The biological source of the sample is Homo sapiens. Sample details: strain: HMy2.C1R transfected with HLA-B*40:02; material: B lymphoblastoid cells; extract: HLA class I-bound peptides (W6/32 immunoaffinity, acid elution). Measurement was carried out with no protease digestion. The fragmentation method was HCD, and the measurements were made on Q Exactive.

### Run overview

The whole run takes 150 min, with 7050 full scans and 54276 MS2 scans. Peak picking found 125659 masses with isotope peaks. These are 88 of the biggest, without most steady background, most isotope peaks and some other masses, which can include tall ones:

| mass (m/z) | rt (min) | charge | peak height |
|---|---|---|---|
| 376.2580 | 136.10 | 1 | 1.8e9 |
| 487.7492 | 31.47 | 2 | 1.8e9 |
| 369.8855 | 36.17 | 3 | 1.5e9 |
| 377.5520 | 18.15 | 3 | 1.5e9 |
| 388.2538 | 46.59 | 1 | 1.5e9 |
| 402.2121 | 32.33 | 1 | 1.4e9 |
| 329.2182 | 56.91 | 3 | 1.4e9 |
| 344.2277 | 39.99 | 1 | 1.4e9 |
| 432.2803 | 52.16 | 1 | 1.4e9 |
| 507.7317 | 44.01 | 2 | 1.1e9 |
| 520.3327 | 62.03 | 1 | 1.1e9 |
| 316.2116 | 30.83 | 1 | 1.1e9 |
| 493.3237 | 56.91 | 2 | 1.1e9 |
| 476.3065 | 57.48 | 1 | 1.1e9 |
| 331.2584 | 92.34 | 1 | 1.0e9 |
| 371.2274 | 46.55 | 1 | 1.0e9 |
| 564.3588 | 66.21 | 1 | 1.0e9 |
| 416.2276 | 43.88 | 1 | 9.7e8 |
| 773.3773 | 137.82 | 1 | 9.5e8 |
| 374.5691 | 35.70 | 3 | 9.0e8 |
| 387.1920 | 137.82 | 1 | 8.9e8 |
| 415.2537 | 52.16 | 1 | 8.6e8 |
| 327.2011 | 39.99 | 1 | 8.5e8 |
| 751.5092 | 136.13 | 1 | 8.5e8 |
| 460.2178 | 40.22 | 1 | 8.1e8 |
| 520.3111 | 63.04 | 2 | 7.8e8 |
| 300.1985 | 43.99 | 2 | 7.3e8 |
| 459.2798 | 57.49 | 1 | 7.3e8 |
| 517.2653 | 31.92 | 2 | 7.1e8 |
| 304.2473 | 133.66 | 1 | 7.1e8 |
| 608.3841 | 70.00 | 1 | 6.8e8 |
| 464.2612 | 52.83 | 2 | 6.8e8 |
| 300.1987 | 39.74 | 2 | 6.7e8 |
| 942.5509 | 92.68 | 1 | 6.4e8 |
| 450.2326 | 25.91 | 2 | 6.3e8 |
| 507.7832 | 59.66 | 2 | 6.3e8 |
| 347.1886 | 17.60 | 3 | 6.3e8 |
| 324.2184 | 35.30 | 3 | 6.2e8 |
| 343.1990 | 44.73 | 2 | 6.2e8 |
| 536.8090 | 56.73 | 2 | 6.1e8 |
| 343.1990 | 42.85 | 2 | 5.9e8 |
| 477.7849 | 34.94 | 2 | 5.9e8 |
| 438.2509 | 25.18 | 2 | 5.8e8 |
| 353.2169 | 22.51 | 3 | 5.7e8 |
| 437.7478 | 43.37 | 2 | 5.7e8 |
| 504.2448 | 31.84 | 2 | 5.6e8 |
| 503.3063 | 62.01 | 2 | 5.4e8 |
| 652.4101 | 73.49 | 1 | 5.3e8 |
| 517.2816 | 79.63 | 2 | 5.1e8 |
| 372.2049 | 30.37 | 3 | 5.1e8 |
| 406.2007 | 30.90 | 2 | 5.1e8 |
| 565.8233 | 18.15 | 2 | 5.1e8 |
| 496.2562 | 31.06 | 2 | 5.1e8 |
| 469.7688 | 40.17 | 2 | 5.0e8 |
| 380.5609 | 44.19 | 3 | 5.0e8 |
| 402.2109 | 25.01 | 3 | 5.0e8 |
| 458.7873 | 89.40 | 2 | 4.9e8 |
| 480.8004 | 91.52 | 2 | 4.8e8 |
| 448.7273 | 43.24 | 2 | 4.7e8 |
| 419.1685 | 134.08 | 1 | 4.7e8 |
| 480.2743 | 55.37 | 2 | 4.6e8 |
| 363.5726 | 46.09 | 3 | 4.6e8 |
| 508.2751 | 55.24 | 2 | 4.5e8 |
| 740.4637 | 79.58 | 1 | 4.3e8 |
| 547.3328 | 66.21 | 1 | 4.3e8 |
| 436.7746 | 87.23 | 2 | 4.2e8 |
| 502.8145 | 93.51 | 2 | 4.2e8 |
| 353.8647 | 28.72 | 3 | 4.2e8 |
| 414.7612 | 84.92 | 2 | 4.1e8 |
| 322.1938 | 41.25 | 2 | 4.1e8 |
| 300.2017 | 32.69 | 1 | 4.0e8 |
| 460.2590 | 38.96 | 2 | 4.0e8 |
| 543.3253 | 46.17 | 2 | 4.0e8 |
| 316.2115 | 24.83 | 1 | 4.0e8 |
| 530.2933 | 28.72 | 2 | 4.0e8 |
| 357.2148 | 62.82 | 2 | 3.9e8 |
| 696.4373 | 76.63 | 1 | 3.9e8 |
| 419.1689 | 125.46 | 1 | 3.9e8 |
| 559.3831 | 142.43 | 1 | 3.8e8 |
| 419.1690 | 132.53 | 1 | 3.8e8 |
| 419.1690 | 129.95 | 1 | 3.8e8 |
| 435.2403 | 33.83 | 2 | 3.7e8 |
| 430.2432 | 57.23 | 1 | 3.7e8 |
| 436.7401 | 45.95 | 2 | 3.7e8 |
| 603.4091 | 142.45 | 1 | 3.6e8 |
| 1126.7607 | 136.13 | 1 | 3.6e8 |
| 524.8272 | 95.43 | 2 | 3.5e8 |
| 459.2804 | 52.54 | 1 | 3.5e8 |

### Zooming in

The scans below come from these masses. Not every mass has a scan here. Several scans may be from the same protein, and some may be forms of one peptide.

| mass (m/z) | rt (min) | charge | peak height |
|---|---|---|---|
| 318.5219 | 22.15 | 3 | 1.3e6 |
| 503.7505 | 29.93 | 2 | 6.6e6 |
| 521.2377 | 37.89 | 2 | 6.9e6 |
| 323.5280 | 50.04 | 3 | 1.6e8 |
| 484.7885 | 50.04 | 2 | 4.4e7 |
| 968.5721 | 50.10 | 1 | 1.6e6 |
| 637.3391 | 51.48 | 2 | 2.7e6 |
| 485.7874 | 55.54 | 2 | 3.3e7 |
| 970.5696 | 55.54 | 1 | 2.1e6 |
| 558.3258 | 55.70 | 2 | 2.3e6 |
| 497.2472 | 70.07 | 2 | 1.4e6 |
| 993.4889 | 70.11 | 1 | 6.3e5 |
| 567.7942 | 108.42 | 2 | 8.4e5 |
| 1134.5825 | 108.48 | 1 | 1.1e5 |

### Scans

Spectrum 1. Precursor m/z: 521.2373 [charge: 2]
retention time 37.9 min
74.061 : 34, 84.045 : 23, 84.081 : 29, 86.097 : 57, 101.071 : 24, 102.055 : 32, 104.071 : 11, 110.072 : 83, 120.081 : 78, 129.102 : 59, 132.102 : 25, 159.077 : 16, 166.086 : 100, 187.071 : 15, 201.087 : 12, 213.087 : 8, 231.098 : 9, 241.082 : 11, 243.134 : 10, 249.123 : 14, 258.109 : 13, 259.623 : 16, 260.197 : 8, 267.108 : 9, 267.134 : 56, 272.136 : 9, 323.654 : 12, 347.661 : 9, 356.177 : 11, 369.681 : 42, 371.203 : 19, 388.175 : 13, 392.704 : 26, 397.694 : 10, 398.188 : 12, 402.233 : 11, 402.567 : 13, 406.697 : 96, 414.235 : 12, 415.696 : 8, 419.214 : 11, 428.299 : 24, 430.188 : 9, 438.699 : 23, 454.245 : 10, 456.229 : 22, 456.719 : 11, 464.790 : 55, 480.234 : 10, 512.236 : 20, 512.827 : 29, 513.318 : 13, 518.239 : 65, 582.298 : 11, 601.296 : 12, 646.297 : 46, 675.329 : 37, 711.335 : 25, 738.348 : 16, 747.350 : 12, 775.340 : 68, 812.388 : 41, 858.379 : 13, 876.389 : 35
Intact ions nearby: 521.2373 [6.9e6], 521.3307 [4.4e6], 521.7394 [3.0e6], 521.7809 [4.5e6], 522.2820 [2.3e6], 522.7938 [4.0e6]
Marked peaks: 166.086 [y1+ +F], 267.134 [y2+ +T], 272.136 [b2+ +RD], 371.203 [b3+ +V], 518.239 [b4+ +M[+15.9949]], 259.623 [b4++], 646.297 [b5+ +Q], 323.654 [b5++], 775.340 [b6+ +E], 388.175 [b6++], 876.389 [b7+ +T], 438.699 [b7++], 249.123 [y2-H2O+], 582.298 [b5-CH4SO+], 812.388 [b7-CH4SO+], 858.379 [b7-H2O+], 430.188 [b7-NH3++], 747.350 [a6+], 512.236 [parent-H2O++], 74.061 [imm T], 84.045 [imm E-H2O], 101.071 [imm Q], 102.055 [imm E], 120.081 [imm F]
Best candidate: RDVM[+15.9949]QETF
ID confidence: 99%
Source protein: Zinc finger protein 124 (ZNF124, Q15973) (or a close relative)

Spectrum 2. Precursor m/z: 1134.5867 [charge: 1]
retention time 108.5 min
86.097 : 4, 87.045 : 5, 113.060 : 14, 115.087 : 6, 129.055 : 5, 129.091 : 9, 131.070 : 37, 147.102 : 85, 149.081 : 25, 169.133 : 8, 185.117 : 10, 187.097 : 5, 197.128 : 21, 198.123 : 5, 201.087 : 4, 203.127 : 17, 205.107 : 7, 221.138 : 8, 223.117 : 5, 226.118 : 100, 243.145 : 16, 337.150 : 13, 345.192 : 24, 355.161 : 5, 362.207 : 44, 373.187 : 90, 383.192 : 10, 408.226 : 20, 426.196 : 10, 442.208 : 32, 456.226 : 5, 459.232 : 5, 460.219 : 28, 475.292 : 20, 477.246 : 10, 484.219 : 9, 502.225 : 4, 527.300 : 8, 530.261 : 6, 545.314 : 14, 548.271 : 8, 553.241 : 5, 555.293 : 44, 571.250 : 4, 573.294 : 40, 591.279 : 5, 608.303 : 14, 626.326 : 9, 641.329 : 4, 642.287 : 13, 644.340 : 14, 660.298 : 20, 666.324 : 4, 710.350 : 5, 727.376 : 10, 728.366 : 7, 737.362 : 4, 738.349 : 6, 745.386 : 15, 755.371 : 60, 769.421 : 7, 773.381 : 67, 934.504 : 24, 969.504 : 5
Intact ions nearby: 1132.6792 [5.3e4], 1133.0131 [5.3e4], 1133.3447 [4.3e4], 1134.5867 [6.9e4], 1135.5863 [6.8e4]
Marked peaks: 362.207 [y3+ +PVF], 475.292 [y4+ +L], 934.504 [y8+], 201.087 [b2+ +AE], 426.196 [b4+ +PQ], 660.298 [b6+ +FS], 773.381 [b7+ +L], 969.504 [b9+ +PV], 642.287 [b6-H2O+], 755.371 [b7-H2O+], 745.386 [a7+], 337.150 [int. EPQ-H2O], 355.161 [int. EPQ], 373.187 [int. PQF], 460.219 [int. PQFS], 86.097 [imm L/I]
Best candidate: AEPQFSLPVF
ID confidence: 99%
Source protein: eEF1A lysine and N-terminal methyltransferase (METTL13, Q8N6R0)

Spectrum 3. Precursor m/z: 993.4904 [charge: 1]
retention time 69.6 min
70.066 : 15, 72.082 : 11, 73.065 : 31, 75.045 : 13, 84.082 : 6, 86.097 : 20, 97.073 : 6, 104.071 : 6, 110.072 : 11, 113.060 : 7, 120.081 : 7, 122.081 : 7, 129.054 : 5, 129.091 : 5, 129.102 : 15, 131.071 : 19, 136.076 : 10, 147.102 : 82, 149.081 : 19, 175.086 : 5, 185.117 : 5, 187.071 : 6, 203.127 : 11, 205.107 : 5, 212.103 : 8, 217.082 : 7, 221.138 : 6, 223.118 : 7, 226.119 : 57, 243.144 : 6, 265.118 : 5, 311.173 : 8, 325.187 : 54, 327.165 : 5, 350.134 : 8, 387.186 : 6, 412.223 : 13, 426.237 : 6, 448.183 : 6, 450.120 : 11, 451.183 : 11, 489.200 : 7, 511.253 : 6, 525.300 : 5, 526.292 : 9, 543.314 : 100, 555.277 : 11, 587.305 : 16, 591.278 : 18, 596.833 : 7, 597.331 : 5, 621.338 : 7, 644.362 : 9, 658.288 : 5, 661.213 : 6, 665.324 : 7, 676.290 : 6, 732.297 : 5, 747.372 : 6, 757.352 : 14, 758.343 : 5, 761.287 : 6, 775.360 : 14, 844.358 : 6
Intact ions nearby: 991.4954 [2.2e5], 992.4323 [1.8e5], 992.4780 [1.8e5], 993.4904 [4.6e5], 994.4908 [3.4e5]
Marked peaks: 543.314 [y5+], 644.362 [y6+ +T], 187.071 [b2+ +GE], 350.134 [b3+ +Y], 451.183 [b4+ +T], 676.290 [b6+ +PQ], 775.360 [b7+ +V], 525.300 [y5-H2O+], 526.292 [y5-NH3+], 658.288 [b6-H2O+], 757.352 [b7-H2O+], 758.343 [b7-NH3+], 747.372 [a7+], 325.187 [int. PQV], 327.165 [int. TPQ], 426.237 [int. TPQV], 70.066 [imm P], 72.082 [imm V], 86.097 [imm L/I], 136.076 [imm Y]
Best candidate: GEYTPQVSL
ID confidence: 99%
Source protein: Putative CENPB DNA-binding domain-containing protein 1 (CENPBD1P, B2RD01)

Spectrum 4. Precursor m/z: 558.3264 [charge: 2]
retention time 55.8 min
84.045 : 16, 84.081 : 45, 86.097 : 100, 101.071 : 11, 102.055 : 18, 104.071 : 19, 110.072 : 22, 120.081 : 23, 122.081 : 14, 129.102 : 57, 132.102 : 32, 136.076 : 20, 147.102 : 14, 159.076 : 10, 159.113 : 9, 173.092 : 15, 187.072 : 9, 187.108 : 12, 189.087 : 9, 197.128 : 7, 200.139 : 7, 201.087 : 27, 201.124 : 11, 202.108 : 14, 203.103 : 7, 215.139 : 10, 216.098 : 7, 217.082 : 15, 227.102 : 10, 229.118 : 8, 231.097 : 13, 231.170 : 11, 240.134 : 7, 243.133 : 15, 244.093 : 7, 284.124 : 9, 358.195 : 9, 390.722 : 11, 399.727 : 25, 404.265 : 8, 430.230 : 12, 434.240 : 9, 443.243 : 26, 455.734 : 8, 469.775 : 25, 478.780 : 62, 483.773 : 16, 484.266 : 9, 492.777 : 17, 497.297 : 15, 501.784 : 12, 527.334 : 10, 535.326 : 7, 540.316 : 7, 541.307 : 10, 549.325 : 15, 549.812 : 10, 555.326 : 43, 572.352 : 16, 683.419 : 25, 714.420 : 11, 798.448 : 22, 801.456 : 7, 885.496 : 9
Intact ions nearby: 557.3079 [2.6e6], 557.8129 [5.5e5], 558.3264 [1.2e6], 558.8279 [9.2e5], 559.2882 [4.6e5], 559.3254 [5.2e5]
Marked peaks: 132.102 [y1+ +L], 231.170 [y2+ +V], 555.326 [b5+], 683.419 [b6+ +K], 798.448 [b7+ +D], 399.727 [b7++], 443.243 [b8++ +S], 492.777 [b9++ +V], 390.722 [b7-H2O++], 434.240 [b8-H2O++], 483.773 [b9-H2O++], 484.266 [b9-NH3++], 527.334 [a5+], 549.325 [parent-H2O++], 549.812 [parent-NH3++], 430.230 [int. KDSV], 84.081 [imm K-NH3], 86.097 [imm L/I]
Best candidate: RDLGLKDSVL
ID confidence: 98%
Source protein: eEF1A lysine and N-terminal methyltransferase (METTL13, Q8N6R0)

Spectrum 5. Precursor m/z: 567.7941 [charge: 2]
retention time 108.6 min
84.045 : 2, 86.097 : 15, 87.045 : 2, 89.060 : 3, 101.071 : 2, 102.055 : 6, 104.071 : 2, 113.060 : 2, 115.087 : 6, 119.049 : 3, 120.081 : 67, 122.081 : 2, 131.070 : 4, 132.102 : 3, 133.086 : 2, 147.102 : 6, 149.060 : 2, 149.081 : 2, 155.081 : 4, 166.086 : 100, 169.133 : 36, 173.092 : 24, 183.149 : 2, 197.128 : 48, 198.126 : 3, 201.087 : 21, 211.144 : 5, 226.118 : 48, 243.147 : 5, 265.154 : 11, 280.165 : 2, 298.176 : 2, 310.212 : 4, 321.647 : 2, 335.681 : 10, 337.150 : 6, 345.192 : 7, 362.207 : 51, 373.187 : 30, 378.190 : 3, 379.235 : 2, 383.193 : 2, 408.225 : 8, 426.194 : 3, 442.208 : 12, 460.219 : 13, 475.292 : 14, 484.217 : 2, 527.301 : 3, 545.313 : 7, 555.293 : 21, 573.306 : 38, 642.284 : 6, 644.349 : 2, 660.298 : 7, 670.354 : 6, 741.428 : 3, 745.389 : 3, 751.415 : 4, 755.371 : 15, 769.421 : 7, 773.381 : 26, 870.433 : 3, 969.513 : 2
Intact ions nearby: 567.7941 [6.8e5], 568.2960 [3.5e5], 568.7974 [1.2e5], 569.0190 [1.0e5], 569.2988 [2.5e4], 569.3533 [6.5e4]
Same neutral mass as scan 2, at another charge and at about the same time. Recurring here: that scan's b2+, b4+, b6+, b7+, y3+ and y4+.
Marked peaks: 166.086 [y1+ +F], 265.154 [y2+ +V], 362.207 [y3+ +P], 475.292 [y4+ +L], 201.087 [b2+ +AE], 426.194 [b4+ +PQ], 660.298 [b6+ +FS], 773.381 [b7+ +L], 870.433 [b8+ +P], 642.284 [b6-H2O+], 755.371 [b7-H2O+], 173.092 [a2+], 745.389 [a7+], 169.133 [int. PV-CO], 183.149 [int. LP-CO], 197.128 [int. PV], 211.144 [int. LP], 226.118 [int. PQ], 280.165 [int. SLP-H2O], 298.176 [int. SLP], 310.212 [int. LPV], 373.187 [int. PQF], 460.219 [int. PQFS], 573.306 [int. PQFSL], 670.354 [int. PQFSLP], 84.045 [imm E-H2O], 86.097 [imm L/I], 101.071 [imm Q], 102.055 [imm E], 120.081 [imm F]
Best candidate: AEPQFSLPVF
ID confidence: 99%
Source protein: eEF1A lysine and N-terminal methyltransferase (METTL13, Q8N6R0)

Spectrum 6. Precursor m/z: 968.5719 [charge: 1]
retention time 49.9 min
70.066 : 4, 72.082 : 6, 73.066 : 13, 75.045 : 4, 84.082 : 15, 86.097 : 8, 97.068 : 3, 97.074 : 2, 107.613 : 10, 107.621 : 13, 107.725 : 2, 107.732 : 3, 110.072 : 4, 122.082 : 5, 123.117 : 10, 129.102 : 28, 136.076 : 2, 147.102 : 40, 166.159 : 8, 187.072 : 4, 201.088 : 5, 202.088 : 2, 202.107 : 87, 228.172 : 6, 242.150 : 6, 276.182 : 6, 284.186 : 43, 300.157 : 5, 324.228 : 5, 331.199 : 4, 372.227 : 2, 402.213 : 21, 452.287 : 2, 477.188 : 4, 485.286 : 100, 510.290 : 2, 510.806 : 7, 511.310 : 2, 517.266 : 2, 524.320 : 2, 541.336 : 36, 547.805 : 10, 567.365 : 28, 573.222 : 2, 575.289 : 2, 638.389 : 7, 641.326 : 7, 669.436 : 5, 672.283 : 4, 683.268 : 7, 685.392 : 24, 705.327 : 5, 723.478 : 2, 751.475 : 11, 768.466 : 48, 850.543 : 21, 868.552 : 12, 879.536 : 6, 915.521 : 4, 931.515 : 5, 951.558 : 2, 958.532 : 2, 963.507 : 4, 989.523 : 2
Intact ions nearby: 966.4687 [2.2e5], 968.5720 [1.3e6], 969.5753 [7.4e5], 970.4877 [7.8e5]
Marked peaks: 331.199 [y3+ +LQA], 541.336 [y5+ +PI], 669.436 [y6+ +K], 201.088 [b2+ +AE], 300.157 [b3+ +V], 638.389 [b6+ +KPI], 751.475 [b7+ +L], 879.536 [b8+ +Q], 723.478 [a7+], 951.558 [parent-NH3+], 70.066 [imm P], 72.082 [imm V], 84.082 [imm K-NH3], 86.097 [imm L/I]
Best candidate: AEVKPILQA
ID confidence: 90%
Source protein: Cytoplasmic tRNA 2-thiolation protein 2 (CTU2, Q2VPK5)

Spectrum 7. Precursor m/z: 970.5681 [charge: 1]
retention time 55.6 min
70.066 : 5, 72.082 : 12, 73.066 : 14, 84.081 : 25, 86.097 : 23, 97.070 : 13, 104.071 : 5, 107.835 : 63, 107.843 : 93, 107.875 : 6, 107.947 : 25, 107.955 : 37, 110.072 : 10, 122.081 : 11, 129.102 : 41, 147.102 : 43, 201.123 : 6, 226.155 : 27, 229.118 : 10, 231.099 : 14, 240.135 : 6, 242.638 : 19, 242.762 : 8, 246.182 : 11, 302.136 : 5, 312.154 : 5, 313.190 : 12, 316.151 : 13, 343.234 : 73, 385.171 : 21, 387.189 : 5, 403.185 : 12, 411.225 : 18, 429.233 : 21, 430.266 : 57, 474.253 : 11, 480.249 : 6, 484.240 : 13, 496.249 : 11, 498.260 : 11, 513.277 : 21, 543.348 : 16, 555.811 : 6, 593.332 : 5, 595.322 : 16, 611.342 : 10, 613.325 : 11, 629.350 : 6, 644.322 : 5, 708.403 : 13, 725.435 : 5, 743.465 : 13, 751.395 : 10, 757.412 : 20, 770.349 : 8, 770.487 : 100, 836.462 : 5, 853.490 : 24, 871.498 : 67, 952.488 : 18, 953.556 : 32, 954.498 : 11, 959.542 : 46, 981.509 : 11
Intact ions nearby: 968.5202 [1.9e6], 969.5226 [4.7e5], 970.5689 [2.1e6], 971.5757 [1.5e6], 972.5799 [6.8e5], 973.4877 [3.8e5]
Marked peaks: 770.487 [y7+], 513.277 [b5+], 725.435 [b7+ +VL], 853.490 [b8+ +Q], 496.249 [b5-NH3+], 595.322 [b6-NH3+], 708.403 [b7-NH3+], 836.462 [b8-NH3+], 953.556 [parent-NH3+], 72.082 [imm V], 86.097 [imm L/I]
Best candidate: AEVGRVLQV
ID confidence: 98%
Source protein: eEF1A lysine and N-terminal methyltransferase (METTL13, Q8N6R0)

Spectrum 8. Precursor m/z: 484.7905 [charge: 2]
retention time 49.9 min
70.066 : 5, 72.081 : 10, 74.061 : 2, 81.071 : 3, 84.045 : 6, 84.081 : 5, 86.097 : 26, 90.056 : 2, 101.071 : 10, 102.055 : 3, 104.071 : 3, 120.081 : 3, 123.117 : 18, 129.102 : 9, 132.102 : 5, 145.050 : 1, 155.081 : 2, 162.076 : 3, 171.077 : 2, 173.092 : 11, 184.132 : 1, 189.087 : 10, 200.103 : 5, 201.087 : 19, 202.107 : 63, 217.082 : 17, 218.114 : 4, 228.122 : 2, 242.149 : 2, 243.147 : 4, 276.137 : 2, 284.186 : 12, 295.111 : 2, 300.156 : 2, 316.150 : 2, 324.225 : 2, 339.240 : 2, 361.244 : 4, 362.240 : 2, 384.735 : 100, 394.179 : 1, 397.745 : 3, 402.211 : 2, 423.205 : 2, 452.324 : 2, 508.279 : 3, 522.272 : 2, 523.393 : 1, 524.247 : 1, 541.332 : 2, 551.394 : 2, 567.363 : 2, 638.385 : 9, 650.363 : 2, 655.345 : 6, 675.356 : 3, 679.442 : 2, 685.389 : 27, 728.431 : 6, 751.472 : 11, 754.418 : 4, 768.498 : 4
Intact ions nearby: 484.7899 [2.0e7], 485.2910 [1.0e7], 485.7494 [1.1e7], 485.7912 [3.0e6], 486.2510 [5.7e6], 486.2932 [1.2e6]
The same neutral mass as scan 6, at another charge and at about the same time. Shared peaks include scan 6's b2+, b3+, b6+, b7+ and y5+.
Marked peaks: 90.056 [y1+ +A], 218.114 [y2+ +Q], 541.332 [y5+ +PIL], 768.498 [y7+ +VK], 201.087 [b2+ +AE], 300.156 [b3+ +V], 638.385 [b6+ +KPI], 751.472 [b7+ +L], 200.103 [y2-H2O+], 508.279 [b5-NH3+], 173.092 [a2+], 324.225 [int. PIL], 339.240 [int. KPI], 452.324 [int. KPIL], 70.066 [imm P], 72.081 [imm V], 84.045 [imm E-H2O], 84.081 [imm K-NH3], 86.097 [imm L/I], 101.071 [imm Q], 102.055 [imm E]
Best candidate: AEVKPILQA
ID confidence: 99%
Source protein: Cytoplasmic tRNA 2-thiolation protein 2 (CTU2, Q2VPK5)
Apparently also in the isolation window: SEVFM[+15.9949]KTL (2+, m/z 485.75): 132.102 [y1+], 217.082 [b2+], 316.150 [b3+], 361.244 [y3+], 655.345 [y5+], 754.418 [y6+]

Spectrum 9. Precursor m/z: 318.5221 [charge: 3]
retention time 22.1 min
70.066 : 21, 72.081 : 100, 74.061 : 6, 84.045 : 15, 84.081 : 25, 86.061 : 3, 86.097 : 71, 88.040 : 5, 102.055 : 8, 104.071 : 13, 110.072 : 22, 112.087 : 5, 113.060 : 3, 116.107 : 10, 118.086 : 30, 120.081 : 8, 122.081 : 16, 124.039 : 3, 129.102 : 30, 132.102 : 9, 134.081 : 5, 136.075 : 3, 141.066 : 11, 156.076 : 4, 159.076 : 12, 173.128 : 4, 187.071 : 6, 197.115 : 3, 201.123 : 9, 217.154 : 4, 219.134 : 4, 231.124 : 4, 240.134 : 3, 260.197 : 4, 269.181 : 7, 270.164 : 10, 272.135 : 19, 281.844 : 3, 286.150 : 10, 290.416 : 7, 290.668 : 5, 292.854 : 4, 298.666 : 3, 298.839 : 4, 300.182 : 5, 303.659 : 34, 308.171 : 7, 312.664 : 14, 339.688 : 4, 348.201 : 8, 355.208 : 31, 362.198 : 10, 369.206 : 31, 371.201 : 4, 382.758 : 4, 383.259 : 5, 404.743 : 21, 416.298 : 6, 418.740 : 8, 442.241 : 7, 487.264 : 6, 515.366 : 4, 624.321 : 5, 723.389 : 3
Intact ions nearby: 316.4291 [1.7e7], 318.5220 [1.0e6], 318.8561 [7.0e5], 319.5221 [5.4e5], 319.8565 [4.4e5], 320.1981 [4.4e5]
Marked peaks: 118.086 [y1+ +V], 217.154 [y2+ +V], 272.135 [b2+ +RD], 487.264 [b4+ +SK], 624.321 [b5+ +H], 312.664 [b5++], 369.206 [b6++ +I], 418.740 [b7++ +V], 303.659 [b5-H2O++], 72.081 [imm V], 84.081 [imm K-NH3], 86.097 [imm L/I], 88.040 [imm D], 110.072 [imm H], 112.087 [imm R-NH3]
Best candidate: RDSKHIVV
ID confidence: 98%
Source protein: Carnitine O-palmitoyltransferase 1, liver isoform (CPT1A, P50416)

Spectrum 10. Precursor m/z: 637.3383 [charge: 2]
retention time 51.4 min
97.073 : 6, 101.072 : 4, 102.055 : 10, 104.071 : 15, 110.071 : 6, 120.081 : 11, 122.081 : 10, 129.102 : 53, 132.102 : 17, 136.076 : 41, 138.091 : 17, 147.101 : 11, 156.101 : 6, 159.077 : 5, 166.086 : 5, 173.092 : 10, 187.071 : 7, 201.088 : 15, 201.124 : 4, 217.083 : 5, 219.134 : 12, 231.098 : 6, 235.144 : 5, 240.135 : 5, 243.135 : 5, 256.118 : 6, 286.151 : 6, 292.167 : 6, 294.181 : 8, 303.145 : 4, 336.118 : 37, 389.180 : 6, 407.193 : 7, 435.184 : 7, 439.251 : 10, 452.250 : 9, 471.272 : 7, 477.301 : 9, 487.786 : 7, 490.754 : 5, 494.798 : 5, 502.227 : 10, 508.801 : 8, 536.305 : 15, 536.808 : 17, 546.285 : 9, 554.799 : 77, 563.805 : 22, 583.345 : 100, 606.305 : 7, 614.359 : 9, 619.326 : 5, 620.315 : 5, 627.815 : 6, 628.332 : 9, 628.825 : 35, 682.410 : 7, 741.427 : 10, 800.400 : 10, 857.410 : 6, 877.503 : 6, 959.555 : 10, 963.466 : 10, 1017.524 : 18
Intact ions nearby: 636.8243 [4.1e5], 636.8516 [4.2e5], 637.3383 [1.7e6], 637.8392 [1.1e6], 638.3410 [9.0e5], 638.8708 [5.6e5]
Marked peaks: 166.086 [y1+ +F], 294.181 [y2+ +K], 286.151 [b2+ +RE], 490.754 [b7++], 554.799 [b8++ +K], 800.400 [b6-NH3+], 963.466 [b7-NH3+], 546.285 [b8-NH3++], 628.332 [parent-H2O++], 628.825 [parent-NH3++], 102.055 [imm E], 120.081 [imm F], 136.076 [imm Y]
Best candidate: REREFVYKF
ID confidence: 65%
Other possibilities: anything else - 35%
Source protein: Ferry endosomal RAB5 effector complex subunit 3 (FERRY3, Q9NQ89), if the peptide is right

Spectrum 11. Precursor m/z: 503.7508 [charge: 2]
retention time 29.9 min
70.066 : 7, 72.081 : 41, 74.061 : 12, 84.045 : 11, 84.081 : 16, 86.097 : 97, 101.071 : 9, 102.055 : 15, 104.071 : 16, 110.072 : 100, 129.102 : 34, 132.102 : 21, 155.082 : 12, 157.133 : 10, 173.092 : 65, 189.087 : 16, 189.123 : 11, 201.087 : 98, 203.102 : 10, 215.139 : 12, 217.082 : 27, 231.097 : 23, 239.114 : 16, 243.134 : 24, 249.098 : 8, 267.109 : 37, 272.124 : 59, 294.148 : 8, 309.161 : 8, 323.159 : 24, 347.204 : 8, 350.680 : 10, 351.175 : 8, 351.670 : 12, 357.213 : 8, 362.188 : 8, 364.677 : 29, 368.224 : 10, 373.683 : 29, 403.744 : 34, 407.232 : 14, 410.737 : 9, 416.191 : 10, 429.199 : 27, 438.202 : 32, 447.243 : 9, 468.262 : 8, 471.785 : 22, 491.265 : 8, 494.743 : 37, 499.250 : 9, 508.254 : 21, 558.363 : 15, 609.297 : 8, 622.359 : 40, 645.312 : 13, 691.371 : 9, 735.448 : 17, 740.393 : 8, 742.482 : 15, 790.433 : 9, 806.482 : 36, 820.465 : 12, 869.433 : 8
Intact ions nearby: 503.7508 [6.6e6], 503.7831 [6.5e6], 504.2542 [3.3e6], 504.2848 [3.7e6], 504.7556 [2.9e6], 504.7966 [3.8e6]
Marked peaks: 132.102 [y1+ +L], 362.188 [y3+ +TE], 499.250 [y4+ +H], 740.393 [y6+ +LQ], 869.433 [y7+ +E], 267.109 [b2+ +HE], 508.254 [b4+ +LQ], 645.312 [b5+ +H], 323.159 [b5++], 373.683 [b6++ +T], 438.202 [b7++ +E], 243.134 [y2-H2O+], 609.297 [y5-H2O+], 249.098 [b2-H2O+], 364.677 [b6-H2O++], 429.199 [b7-H2O++], 239.114 [a2+], 494.743 [parent-H2O++], 74.061 [imm T], 84.045 [imm E-H2O], 86.097 [imm L/I], 101.071 [imm Q], 102.055 [imm E], 110.072 [imm H]
Best candidate: HELQHTEL
ID confidence: 99%
Source protein: NLR family CARD domain-containing protein 3 (NLRC3, Q7RTR2)
Apparently also in the isolation window: AEALSKM[+15.9949]KL (2+, m/z 503.78): 201.087 [b2+], 272.124 [b3+], 407.232 [y3+], 622.359 [y5+], 735.448 [y6+], 806.482 [y7+]

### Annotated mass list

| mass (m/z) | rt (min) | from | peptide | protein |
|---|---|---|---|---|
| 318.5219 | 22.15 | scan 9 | RDSKHIVV | CPT1A |
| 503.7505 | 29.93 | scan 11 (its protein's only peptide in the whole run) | HELQHTEL | NLRC3 (rests on one peptide) |
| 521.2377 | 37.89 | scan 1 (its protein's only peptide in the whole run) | RDVM[+15.9949]QETF | ZNF124 (or a close relative) (rests on one peptide) |
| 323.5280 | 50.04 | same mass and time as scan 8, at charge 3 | AEVKPILQA | CTU2 |
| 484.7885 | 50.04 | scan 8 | AEVKPILQA | CTU2 |
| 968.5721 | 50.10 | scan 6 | AEVKPILQA | CTU2 |
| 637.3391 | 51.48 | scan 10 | REREFVYKF (uncertain) | FERRY3, if the peptide is right |
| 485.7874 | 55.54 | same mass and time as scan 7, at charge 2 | AEVGRVLQV | METTL13 |
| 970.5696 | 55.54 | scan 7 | AEVGRVLQV | METTL13 |
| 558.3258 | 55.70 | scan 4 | RDLGLKDSVL | METTL13 |
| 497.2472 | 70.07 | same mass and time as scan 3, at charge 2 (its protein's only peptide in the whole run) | GEYTPQVSL | CENPBD1P (rests on one peptide) |
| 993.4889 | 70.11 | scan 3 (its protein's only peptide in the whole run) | GEYTPQVSL | CENPBD1P (rests on one peptide) |
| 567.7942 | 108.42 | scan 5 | AEPQFSLPVF | METTL13 |
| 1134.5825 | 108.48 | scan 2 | AEPQFSLPVF | METTL13 |

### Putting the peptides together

- Scans 2, 4, 5 and 7: 3 peptides of eEF1A lysine and N-terminal methyltransferase (METTL13, Q8N6R0). These scans cover residues 144-152, 196-205 and 618-627 of its 699 residues.